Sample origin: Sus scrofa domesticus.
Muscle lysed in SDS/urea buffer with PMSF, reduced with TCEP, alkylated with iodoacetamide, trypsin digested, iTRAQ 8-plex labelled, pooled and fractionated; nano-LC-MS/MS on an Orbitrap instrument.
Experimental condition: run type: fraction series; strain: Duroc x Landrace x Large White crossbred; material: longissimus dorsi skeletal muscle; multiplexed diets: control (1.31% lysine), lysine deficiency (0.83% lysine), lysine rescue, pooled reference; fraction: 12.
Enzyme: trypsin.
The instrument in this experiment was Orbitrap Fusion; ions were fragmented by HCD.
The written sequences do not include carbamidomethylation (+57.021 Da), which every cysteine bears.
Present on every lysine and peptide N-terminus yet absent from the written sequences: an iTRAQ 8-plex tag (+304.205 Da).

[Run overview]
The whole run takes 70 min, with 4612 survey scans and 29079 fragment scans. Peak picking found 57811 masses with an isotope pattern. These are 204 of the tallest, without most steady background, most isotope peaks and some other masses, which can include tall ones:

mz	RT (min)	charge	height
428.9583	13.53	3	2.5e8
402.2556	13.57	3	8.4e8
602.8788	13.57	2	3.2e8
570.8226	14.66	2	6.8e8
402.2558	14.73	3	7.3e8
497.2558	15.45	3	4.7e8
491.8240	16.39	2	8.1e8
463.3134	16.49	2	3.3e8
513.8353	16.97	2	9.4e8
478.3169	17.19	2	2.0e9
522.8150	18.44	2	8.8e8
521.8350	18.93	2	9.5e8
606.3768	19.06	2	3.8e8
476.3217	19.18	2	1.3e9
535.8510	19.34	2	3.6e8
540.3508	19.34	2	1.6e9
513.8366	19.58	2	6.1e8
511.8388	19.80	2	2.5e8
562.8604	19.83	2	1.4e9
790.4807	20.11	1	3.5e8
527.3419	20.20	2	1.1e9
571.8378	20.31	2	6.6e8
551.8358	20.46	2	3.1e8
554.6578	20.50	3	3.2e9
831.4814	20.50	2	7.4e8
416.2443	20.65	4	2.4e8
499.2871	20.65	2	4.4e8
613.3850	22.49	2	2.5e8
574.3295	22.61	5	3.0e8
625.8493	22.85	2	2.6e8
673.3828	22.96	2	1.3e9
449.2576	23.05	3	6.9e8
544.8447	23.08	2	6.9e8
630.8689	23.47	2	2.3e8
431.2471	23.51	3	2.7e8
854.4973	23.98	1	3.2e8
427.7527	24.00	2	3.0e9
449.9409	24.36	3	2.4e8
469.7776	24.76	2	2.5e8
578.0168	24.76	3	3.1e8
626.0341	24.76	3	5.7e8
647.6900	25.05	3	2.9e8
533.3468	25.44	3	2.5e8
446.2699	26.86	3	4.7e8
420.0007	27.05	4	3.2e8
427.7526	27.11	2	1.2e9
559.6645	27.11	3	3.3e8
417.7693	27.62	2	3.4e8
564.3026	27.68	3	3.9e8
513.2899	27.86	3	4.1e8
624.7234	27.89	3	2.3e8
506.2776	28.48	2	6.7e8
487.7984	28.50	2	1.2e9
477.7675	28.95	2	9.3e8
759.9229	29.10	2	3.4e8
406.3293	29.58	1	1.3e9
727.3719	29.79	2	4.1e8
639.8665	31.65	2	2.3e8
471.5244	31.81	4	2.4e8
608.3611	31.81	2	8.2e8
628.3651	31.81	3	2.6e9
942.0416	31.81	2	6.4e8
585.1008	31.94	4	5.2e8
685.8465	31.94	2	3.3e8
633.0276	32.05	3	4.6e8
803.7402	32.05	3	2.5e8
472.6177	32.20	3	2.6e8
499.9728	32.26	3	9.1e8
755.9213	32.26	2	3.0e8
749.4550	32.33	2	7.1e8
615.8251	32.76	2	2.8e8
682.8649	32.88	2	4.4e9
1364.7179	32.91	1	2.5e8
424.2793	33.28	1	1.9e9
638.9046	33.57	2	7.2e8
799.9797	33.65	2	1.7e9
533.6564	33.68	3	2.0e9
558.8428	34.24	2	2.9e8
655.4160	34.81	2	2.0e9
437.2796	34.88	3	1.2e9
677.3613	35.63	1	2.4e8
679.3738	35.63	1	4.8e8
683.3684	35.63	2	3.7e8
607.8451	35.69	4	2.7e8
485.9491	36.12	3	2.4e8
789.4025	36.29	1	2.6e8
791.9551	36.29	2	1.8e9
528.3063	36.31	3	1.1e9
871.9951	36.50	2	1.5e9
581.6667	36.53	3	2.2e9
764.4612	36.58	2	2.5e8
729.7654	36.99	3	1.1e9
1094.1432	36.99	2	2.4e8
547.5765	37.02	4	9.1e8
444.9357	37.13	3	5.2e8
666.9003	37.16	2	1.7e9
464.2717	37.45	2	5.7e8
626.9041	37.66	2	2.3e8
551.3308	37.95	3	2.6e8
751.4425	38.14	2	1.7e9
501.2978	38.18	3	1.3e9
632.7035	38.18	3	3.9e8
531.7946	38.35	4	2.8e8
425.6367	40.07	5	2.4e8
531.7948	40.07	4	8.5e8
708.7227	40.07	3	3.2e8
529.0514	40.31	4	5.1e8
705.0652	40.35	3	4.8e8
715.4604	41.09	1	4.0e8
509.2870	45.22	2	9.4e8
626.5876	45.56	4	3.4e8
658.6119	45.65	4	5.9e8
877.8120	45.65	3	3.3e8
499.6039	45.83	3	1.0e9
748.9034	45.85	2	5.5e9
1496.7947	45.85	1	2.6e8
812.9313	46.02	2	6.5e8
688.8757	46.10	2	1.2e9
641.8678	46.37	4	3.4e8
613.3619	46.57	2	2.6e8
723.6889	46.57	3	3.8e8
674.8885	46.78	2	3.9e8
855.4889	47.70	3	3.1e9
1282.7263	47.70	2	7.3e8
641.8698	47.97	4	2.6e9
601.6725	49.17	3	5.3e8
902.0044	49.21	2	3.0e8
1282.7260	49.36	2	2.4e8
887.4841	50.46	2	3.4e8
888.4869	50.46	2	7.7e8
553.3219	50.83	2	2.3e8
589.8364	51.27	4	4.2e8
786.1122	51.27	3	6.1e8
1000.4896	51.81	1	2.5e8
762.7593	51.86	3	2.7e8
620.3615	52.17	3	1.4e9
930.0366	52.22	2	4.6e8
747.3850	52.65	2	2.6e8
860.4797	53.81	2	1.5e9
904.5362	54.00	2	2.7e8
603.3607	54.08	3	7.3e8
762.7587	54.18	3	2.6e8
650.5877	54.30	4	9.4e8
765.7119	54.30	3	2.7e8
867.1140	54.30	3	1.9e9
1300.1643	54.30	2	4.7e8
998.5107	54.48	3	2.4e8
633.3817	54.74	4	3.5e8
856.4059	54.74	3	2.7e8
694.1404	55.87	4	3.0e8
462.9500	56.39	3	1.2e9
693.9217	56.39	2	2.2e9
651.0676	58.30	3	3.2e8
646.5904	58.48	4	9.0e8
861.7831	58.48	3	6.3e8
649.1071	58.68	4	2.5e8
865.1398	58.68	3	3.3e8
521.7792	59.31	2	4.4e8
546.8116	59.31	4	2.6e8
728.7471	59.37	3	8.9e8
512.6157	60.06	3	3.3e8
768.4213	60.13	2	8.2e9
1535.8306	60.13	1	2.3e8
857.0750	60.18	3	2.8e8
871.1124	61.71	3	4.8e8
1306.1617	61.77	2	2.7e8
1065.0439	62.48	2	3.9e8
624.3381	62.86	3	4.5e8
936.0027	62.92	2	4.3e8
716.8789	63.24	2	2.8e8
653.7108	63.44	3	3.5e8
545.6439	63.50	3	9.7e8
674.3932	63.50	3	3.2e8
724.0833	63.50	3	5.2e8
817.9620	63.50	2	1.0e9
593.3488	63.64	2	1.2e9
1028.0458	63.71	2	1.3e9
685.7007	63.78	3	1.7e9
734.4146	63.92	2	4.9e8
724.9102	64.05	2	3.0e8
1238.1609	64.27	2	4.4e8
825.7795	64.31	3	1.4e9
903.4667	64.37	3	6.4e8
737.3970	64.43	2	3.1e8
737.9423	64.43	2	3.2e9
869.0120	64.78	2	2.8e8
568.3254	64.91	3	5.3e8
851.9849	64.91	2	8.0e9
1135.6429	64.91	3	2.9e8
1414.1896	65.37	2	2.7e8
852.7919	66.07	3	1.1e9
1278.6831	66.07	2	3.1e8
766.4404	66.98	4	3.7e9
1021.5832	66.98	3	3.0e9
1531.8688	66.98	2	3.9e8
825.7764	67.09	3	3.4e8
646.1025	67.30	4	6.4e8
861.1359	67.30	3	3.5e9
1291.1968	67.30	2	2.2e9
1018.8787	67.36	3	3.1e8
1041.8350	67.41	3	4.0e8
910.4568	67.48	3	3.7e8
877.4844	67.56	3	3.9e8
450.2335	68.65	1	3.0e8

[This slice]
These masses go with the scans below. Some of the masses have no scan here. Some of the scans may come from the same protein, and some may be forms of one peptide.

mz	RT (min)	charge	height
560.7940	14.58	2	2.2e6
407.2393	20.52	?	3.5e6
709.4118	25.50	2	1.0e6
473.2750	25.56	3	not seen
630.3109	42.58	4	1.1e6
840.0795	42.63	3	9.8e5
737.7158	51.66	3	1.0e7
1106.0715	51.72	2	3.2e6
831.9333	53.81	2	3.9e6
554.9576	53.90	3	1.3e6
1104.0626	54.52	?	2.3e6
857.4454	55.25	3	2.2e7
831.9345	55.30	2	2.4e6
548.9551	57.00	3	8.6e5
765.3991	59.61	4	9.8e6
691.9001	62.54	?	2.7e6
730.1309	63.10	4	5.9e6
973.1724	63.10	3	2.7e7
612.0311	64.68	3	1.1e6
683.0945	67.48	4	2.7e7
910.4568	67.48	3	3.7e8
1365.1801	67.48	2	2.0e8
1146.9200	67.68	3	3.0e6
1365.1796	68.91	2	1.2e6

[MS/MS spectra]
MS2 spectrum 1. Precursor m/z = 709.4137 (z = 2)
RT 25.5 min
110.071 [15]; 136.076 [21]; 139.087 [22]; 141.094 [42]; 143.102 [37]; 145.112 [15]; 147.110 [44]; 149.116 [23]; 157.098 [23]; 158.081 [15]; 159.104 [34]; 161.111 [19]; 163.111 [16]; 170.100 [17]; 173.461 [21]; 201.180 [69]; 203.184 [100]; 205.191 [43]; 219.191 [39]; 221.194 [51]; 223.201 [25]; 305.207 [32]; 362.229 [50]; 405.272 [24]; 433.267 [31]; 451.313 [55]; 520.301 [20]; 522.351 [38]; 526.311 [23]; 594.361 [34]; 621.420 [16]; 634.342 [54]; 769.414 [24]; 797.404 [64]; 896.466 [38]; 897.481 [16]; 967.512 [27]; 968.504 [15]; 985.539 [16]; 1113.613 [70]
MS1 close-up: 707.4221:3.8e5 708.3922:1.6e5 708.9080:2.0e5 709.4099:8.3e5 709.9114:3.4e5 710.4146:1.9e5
Sequences that fit: {"GASNYVAK": "almost certain, 99%"}
What each peak is: {"136.08": "Imm-Y", "305.21": "intact tag", "362.23": "b1", "405.27": "a2", "433.27": "b2", "451.31": "y1", "520.30": "b3", "522.35": "y2", "621.42": "y3", "634.34": "b4", "797.40": "b5", "896.47": "b6", "967.51": "b7", "985.54": "y6"}

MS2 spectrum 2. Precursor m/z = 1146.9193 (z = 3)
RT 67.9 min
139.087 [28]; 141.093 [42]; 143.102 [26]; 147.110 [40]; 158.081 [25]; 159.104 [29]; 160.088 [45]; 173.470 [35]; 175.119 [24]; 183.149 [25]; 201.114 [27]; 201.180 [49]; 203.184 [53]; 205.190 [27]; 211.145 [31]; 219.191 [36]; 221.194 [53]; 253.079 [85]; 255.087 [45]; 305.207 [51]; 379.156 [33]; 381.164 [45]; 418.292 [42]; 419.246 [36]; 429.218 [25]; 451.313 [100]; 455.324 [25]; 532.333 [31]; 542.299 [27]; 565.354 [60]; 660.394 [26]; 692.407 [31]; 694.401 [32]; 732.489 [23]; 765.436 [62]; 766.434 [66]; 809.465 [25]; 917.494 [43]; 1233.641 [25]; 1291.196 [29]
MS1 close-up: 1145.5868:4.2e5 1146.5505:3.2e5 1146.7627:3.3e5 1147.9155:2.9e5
Sequences that fit: {"IVEYLQSYDEITAM[Oxidation]TGDGVNDAPALK selected as M+1": "about even, 40%", "IVEYLQSYDEITAM[Oxidation]TGDGVN[Deamidated]DAPALK": "less likely, 5%"}
What each peak is under the best match: {"418.29": "b1", "451.31": "y1", "732.49": "y4", "809.47": "b4"}

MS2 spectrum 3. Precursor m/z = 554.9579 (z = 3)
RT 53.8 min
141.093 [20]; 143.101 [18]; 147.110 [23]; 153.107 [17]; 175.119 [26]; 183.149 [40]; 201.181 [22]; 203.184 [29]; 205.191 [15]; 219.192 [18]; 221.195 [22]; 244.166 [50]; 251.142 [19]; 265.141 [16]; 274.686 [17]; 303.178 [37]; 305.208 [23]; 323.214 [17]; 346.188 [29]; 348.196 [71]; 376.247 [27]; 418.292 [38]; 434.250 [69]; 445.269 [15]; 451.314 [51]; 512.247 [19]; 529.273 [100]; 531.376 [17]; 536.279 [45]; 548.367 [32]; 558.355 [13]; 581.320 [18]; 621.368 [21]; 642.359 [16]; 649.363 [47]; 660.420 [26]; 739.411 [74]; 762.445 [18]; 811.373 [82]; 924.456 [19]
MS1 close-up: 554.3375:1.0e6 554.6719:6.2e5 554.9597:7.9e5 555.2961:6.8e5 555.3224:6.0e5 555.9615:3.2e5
Sequences that fit: {"EFDDLPLPEQR": "almost certain, 99%"}
What each peak is: {"175.12": "y1", "265.14": "y4 2+", "303.18": "y2", "434.25": "b1", "512.25": "y4-NH3", "529.27": "y4", "581.32": "b2", "642.36": "y5", "739.41": "y6", "811.37": "b4", "924.46": "b5"}

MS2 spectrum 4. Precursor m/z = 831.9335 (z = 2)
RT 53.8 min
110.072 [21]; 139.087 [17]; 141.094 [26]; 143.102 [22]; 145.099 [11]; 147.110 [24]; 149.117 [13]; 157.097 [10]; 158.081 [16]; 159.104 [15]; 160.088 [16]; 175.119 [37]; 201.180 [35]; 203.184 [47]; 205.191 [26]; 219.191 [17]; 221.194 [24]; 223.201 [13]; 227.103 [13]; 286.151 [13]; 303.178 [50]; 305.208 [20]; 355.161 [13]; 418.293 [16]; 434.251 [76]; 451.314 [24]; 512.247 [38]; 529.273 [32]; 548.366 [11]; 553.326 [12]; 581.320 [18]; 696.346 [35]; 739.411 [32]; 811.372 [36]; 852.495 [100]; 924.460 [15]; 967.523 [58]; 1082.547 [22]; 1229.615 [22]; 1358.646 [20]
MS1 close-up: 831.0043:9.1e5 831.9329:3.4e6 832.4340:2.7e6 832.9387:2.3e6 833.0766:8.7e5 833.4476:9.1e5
The same neutral mass as scan 3, in a different charge state and at about the same time. Shared peaks include that scan's b1, b2, b4, b5, y1, y2, y4 and y6.
Sequences that fit: {"EFDDLPLPEQR": "almost certain, 99%"}
What each peak is: {"175.12": "y1", "227.10": "internal-PE", "286.15": "y2-NH3", "303.18": "y2", "355.16": "internal-PEQ", "434.25": "b1", "512.25": "y4-NH3", "529.27": "y4", "553.33": "a2", "581.32": "b2", "696.35": "b3", "739.41": "y6", "811.37": "b4", "852.50": "y7", "924.46": "b5", "967.52": "y8", "1082.55": "y9", "1229.62": "y10"}

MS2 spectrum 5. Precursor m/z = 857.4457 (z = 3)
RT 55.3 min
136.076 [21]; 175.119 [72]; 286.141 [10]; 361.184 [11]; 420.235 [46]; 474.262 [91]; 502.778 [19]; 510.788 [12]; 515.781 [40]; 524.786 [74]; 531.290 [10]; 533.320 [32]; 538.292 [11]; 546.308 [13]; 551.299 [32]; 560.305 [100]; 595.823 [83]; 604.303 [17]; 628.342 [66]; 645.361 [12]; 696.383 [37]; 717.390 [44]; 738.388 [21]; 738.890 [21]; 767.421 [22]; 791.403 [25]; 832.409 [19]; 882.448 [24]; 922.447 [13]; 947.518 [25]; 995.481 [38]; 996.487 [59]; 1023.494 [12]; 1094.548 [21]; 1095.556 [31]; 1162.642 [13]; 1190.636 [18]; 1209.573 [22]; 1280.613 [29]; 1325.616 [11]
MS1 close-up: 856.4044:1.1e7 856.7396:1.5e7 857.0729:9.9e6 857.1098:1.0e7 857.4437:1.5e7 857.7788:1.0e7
Sequences that fit: {"RGTGGVDTAAVADVYDISNIDR selected as M+1": "almost certain, 99%"}
What each peak is: {"136.08": "Imm-Y", "175.12": "y1", "286.14": "internal-VAD", "474.26": "b7 2+", "515.78": "b8-H2O 2+", "524.79": "b8 2+", "551.30": "b9-H2O 2+", "560.31": "b9 2+", "595.82": "b10 2+", "604.30": "y5", "645.36": "b11 2+", "717.39": "y6", "738.39": "b13 2+", "738.89": "b13 2+ 13C", "832.41": "y7", "947.52": "b7", "995.48": "y8", "996.49": "y8 13C", "1094.55": "y9", "1095.56": "y9 13C", "1162.64": "a10", "1190.64": "b10", "1209.57": "y10", "1280.61": "y11"}

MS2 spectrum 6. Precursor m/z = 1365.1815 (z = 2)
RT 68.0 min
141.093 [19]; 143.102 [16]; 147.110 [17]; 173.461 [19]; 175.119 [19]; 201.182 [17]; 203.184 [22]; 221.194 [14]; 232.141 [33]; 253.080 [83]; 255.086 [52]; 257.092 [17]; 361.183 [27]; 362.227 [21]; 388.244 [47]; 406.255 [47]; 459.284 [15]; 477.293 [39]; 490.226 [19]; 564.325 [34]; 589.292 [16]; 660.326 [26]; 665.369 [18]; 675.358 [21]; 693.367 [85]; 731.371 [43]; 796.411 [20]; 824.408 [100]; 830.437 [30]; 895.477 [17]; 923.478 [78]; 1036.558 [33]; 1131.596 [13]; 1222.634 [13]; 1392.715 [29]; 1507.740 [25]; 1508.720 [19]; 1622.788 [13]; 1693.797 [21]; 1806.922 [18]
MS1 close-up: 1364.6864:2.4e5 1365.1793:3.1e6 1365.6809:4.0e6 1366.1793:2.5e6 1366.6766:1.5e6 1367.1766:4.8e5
Sequences that fit: {"TASEMVLADDNFSTIVAAVEEGR": "almost certain, 99%"}
What each peak is: {"175.12": "y1", "232.14": "y2", "361.18": "y3", "406.26": "b1", "459.28": "b2-H2O", "477.29": "b2", "490.23": "y4", "564.33": "b3", "589.29": "y5", "660.33": "y6", "675.36": "b4-H2O", "693.37": "b4", "731.37": "y7", "796.41": "a5", "824.41": "b5", "830.44": "y8", "923.48": "b6", "1036.56": "b7", "1131.60": "y11", "1222.63": "b9", "1392.72": "y13", "1507.74": "y14", "1622.79": "y15", "1693.80": "y16", "1806.92": "y17"}

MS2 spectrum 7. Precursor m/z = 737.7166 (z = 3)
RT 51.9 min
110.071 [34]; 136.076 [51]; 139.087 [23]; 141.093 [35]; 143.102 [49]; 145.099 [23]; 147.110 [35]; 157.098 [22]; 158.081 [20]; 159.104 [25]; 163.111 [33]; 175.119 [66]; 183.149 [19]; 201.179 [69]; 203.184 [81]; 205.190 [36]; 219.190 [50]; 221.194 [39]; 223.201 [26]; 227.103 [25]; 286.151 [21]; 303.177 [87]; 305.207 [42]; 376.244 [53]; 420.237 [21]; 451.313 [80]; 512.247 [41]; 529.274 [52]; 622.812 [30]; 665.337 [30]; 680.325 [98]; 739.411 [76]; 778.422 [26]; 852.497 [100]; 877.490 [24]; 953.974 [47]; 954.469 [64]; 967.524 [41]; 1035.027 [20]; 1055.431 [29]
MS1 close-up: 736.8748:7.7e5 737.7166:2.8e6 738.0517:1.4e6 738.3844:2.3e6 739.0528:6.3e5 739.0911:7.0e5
Compared with scan 4, the neutral mass is about 548.28 Da heavier. The peaks in common include that scan's y1, y2, y4, y6, y7 and y8.
Sequences that fit: {"AYTGREFDDLPLPEQR": "highly likely, 90%"}
What each peak is: {"136.08": "Imm-Y", "175.12": "y1", "227.10": "internal-PE", "286.15": "y2-NH3", "303.18": "y2", "376.24": "b1", "512.25": "y4-NH3", "529.27": "y4", "622.81": "b8 2+", "680.33": "b9 2+", "739.41": "y6", "852.50": "y7", "967.52": "y8"}

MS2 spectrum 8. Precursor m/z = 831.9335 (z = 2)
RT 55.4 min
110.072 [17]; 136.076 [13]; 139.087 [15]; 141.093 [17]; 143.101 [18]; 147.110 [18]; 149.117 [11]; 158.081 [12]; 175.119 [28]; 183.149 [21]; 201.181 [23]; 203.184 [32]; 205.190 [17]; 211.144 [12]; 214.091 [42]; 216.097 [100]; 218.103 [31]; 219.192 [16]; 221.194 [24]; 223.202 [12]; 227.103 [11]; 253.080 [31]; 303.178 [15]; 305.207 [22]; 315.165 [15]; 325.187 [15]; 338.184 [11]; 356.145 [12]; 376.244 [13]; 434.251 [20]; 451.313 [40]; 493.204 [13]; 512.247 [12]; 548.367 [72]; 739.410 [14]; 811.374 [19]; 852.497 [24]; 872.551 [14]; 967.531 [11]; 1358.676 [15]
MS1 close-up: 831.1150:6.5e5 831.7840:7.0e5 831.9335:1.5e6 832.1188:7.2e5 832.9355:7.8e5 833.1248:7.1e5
The same precursor as scan 4, but 2 min later. Recurring here: that scan's b1, b4, y1, y2, y6, y7 and y8.
Sequences that fit: {"EFDDLPLPEQR": "almost certain, 99%"}
What each peak is: {"175.12": "y1", "303.18": "y2", "434.25": "b1", "512.25": "y4-NH3", "739.41": "y6", "811.37": "b4", "852.50": "y7", "967.53": "y8"}

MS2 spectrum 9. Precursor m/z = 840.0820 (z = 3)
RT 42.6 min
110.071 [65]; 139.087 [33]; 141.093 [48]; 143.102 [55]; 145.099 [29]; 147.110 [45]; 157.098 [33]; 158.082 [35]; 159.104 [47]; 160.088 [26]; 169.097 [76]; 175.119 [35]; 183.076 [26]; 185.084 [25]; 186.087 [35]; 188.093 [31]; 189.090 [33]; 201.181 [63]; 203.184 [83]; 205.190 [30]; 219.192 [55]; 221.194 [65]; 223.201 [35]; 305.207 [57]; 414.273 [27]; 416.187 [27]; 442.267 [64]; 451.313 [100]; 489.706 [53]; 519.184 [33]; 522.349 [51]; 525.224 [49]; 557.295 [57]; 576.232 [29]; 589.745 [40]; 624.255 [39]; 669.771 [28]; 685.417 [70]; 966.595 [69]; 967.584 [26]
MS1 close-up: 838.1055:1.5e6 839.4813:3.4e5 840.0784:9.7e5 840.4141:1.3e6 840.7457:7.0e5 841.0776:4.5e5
Sequences that fit: {"HN[Deamidated]NCM[Oxidation]AECLTPAIYAK": "highly likely, 90%", "HNN[Deamidated]CM[Oxidation]AECLTPAIYAK": "less likely, 10%"}
What each peak is under the best match: {"110.07": "Imm-H", "414.27": "a1", "416.19": "b4 2+", "442.27": "b1", "451.31": "y1", "489.71": "b5 2+", "522.35": "y2", "525.22": "b6 2+", "557.30": "b2", "589.75": "b7 2+", "669.77": "b8 2+", "685.42": "y3", "966.60": "y6"}

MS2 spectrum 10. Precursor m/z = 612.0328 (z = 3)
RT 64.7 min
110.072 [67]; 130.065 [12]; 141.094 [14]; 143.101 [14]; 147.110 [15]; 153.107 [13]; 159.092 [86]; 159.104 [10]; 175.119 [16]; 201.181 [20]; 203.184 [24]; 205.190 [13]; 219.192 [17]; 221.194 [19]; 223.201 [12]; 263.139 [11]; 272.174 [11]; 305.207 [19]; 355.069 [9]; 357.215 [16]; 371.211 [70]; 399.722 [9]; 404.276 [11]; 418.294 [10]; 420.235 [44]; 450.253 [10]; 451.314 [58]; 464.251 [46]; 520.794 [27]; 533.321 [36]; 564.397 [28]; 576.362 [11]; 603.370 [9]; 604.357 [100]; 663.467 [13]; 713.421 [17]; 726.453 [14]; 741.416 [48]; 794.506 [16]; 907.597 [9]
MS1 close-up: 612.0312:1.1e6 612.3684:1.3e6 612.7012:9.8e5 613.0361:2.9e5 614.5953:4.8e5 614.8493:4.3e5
Sequences that fit: {"DLAHWLMVLK": "almost certain, 99%"}
What each peak is: {"110.07": "Imm-H", "159.09": "Imm-W", "371.21": "b4 2+", "420.24": "b1", "451.31": "y1", "464.25": "b5 2+", "520.79": "b6 2+", "533.32": "b2", "564.40": "y2", "576.36": "a3", "604.36": "b3", "663.47": "y3", "713.42": "a4", "741.42": "b4", "794.51": "y4", "907.60": "y5"}

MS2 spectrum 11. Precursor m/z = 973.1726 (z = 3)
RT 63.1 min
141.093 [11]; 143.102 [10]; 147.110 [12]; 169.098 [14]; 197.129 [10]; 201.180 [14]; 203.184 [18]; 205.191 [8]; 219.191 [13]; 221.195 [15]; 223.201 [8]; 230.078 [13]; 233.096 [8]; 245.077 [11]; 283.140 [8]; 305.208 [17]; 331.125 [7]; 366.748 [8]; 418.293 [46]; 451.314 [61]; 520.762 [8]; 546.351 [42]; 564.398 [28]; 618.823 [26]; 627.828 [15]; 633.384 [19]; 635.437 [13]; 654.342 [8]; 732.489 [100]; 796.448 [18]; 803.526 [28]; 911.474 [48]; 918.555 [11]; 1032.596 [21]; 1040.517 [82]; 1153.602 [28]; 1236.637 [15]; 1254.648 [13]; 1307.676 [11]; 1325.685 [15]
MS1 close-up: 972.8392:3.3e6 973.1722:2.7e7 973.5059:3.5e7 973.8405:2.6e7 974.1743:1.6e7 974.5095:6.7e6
Sequences that fit: {"LQSYDEITAMTGDGVNDAPALK": "almost certain, 99%"}
What each peak is: {"169.10": "internal-AP", "230.08": "internal-ND", "233.10": "internal-MT", "245.08": "internal-DE", "331.13": "internal-TGDG", "366.75": "y4 2+", "418.29": "b1", "451.31": "y1", "546.35": "b2", "564.40": "y2", "633.38": "b3", "635.44": "y3", "732.49": "y4", "796.45": "b4", "803.53": "y5", "911.47": "b5", "918.56": "y6", "1032.60": "y7", "1040.52": "b6", "1153.60": "b7", "1236.64": "b8-H2O", "1254.65": "b8", "1307.68": "b9-H2O", "1325.69": "b9"}

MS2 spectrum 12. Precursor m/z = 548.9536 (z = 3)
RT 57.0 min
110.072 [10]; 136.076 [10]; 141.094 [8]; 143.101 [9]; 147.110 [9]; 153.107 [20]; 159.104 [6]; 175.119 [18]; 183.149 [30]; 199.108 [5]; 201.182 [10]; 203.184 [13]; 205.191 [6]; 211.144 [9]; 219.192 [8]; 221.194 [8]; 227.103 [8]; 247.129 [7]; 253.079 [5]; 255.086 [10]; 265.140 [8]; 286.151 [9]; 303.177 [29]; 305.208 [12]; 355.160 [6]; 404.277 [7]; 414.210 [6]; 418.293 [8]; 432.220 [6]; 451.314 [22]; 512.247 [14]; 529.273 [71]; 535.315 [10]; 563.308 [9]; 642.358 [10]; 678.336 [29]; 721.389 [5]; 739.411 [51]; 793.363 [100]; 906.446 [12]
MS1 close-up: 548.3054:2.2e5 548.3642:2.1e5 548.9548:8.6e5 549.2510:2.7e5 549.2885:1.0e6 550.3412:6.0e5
Against scan 3, this peptide measures about 18.01 Da lighter. Recurring here: that scan's y1, y2, y4, y4 2+, y5 and y6. Moved by the same mass: scan 3's b2 to 563.31, b4 to 793.36, b5 to 906.45.
Sequences that fit: {"E[Dehydrated]FDDLPLPEQR": "more likely than not, 70%", "EFD[Dehydrated]DLPLPEQR": "less likely, 15%"}
What each peak is under the best match: {"175.12": "y1", "183.15": "internal-LP-CO", "199.11": "internal-PE-CO", "211.14": "internal-LP", "227.10": "internal-PE", "265.14": "y4 2+", "286.15": "y2-NH3", "303.18": "y2", "355.16": "internal-PEQ", "414.21": "y3-H2O", "432.22": "y3", "512.25": "y4-NH3", "529.27": "y4", "535.32": "a2", "563.31": "b2", "642.36": "y5", "678.34": "b3", "721.39": "y6-H2O", "739.41": "y6", "793.36": "b4", "906.45": "b5"}

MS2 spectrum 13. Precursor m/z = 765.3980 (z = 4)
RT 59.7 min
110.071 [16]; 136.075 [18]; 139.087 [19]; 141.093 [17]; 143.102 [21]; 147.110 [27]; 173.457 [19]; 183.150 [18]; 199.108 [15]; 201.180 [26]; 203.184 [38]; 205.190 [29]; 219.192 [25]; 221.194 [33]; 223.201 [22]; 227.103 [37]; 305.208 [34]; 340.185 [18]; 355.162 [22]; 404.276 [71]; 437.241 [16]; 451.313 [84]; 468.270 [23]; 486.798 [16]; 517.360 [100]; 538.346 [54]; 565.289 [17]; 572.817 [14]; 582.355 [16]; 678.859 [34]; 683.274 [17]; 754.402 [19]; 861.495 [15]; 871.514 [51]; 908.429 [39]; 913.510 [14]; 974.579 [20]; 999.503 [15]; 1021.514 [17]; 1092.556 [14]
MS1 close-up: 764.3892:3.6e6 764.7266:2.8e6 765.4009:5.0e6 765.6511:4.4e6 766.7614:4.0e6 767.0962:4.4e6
Sequences that fit: no reliable match

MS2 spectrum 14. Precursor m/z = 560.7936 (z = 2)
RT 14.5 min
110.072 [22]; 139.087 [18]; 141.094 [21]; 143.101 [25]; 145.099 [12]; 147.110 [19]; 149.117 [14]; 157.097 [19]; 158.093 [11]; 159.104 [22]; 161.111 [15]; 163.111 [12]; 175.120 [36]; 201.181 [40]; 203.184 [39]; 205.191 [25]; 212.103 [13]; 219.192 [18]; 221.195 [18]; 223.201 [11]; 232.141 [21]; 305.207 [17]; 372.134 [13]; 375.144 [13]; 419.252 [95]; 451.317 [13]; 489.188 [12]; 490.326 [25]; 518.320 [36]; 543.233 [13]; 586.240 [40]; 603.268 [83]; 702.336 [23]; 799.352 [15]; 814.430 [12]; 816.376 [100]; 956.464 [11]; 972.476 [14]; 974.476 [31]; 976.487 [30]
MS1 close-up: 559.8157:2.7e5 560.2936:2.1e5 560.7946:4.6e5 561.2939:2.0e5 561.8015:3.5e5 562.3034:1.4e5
Sequences that fit: {"NVPNCGR": "highly likely, 90%"}
What each peak is: {"158.09": "y1-NH3", "175.12": "y1", "232.14": "y2", "372.13": "internal-PNC", "375.14": "y3-NH3", "419.25": "b1", "489.19": "y4-NH3", "490.33": "a2", "518.32": "b2", "586.24": "y5-NH3", "603.27": "y5", "702.34": "y6"}

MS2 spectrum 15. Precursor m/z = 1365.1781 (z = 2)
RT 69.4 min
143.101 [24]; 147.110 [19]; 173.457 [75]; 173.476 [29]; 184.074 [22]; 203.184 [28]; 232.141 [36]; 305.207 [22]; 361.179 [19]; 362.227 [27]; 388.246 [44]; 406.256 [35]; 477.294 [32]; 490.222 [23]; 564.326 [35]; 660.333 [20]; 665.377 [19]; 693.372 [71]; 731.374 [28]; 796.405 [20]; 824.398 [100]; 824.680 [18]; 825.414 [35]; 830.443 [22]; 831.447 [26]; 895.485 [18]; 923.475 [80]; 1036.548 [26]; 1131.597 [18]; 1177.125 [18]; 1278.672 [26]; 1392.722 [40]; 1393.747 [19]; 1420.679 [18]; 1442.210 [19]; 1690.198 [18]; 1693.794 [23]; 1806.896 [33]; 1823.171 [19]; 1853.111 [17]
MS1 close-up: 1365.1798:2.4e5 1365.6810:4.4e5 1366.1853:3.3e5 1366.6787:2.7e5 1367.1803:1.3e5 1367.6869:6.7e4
The same precursor as scan 6. Shared peaks include scan 6's y4, y6, y7, y8, y11, y13, y16 and y17.
Sequences that fit: {"TASEMVLADDNFSTIVAAVEEGR": "almost certain, 99%"}
What each peak is: {"232.14": "y2", "361.18": "y3", "406.26": "b1", "477.29": "b2", "490.22": "y4", "564.33": "b3", "660.33": "y6", "665.38": "a4", "693.37": "b4", "731.37": "y7", "824.40": "b5", "830.44": "y8", "895.49": "a6", "923.48": "b6", "1036.55": "b7", "1131.60": "y11", "1278.67": "y12", "1392.72": "y13", "1693.79": "y16", "1806.90": "y17"}

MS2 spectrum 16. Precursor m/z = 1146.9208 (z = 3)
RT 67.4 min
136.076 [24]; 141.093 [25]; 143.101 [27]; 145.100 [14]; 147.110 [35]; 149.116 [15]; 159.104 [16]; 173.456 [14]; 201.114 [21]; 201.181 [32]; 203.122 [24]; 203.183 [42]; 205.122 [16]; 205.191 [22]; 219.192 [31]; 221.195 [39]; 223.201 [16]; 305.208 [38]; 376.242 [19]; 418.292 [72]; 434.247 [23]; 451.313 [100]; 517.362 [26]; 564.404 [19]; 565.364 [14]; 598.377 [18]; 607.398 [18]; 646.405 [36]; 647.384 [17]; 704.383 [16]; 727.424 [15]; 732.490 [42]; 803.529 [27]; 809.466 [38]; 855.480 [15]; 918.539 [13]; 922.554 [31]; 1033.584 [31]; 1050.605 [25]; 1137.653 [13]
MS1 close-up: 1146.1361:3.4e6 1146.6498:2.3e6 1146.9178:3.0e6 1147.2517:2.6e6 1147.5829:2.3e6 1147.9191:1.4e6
Against scan 11, this peptide measures about 521.24 Da heavier. The peaks in common include that scan's b1, y1, y2, y4, y5 and y6.
Sequences that fit: {"IVEYLQSYDEITAM[Oxidation]TGDGVN[Deamidated]DAPALK": "about even, 60%", "IVEYLQSYDEITAM[Oxidation]TGDGVNDAPALK selected as M+1": "less likely, 35%"}
What each peak is under the best match: {"136.08": "Imm-Y", "418.29": "b1", "451.31": "y1", "517.36": "b2", "564.40": "y2", "646.41": "b3", "732.49": "y4", "803.53": "y5", "809.47": "b4", "918.54": "y6", "922.55": "b5", "1033.58": "y7", "1050.61": "b6", "1137.65": "b7"}

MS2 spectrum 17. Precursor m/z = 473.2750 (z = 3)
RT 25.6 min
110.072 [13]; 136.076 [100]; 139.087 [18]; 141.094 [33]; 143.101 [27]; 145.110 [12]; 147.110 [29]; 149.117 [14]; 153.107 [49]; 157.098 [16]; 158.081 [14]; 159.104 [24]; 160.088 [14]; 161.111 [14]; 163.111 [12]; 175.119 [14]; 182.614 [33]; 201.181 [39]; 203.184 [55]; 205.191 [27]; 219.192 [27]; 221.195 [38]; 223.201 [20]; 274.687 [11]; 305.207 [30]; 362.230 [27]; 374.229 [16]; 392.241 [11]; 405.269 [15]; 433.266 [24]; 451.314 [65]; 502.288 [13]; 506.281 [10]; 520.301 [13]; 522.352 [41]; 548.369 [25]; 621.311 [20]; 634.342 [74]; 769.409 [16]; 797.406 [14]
The same neutral mass as scan 1, at another charge and at about the same time. Shared peaks include scan 1's b1, b2, b3, b4, b5, y1 and y2.
Sequences that fit: {"GASNYVAK": "almost certain, 99%"}
What each peak is: {"136.08": "Imm-Y", "362.23": "b1", "405.27": "a2", "433.27": "b2", "451.31": "y1", "502.29": "b3-H2O", "520.30": "b3", "522.35": "y2", "634.34": "b4", "769.41": "a5", "797.41": "b5"}

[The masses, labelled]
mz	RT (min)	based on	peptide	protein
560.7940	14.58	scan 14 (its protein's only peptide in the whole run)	NVPNCGR	FBLN1 (rests on one peptide)
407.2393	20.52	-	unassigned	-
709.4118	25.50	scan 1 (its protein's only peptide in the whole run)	GASNYVAK	EEF2K (rests on one peptide)
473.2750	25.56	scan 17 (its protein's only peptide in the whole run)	GASNYVAK	EEF2K (rests on one peptide)
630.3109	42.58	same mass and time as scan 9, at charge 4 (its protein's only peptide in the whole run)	HN[Deamidated]NCM[Oxidation]AECLTPAIYAK (site uncertain)	CKMT2 (rests on one peptide)
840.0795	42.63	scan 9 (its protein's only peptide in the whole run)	HN[Deamidated]NCM[Oxidation]AECLTPAIYAK (site uncertain)	CKMT2 (rests on one peptide)
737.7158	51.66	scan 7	AYTGREFDDLPLPEQR	ATP2A1
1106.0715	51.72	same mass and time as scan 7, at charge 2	AYTGREFDDLPLPEQR	ATP2A1
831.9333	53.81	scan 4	EFDDLPLPEQR	ATP2A1
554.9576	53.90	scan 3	EFDDLPLPEQR	ATP2A1
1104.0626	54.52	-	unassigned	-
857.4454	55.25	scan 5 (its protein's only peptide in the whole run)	RGTGGVDTAAVADVYDISNIDR selected as M+1	CKMT2 (rests on one peptide)
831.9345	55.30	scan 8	EFDDLPLPEQR	ATP2A1
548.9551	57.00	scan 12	E[Dehydrated]FDDLPLPEQR (site uncertain)	ATP2A1
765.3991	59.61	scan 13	unassigned	-
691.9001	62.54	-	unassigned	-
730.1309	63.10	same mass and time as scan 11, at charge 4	LQSYDEITAMTGDGVNDAPALK	ATP2A1
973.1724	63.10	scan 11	LQSYDEITAMTGDGVNDAPALK	ATP2A1
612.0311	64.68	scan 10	DLAHWLMVLK	ATP2A1
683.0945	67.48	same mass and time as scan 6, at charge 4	TASEMVLADDNFSTIVAAVEEGR	ATP2A1
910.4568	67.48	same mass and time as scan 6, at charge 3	TASEMVLADDNFSTIVAAVEEGR	ATP2A1
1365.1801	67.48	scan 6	TASEMVLADDNFSTIVAAVEEGR	ATP2A1
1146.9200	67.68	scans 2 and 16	IVEYLQSYDEITAM[Oxidation]TGDGVN[Deamidated]DAPALK (uncertain)	ATP2A1
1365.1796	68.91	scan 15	TASEMVLADDNFSTIVAAVEEGR	ATP2A1

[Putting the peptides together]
- Scans 3, 4, 6, 7, 8, 10, 11, 12, 15 and 16: 6 peptides of Calcium-transporting ATPase (ATP2A1, A0A8D1AY45). These scans cover residues 651-666, 686-711, 728-750 and 962-971 of its 1078 residues. Scan 2 may belong here too.
- Scans 5 and 9: 2 peptides of Creatine kinase S-type, mitochondrial (CKMT2, A0A8D0TDG9). These scans cover residues 136-151 and 430-451 of its 493 residues.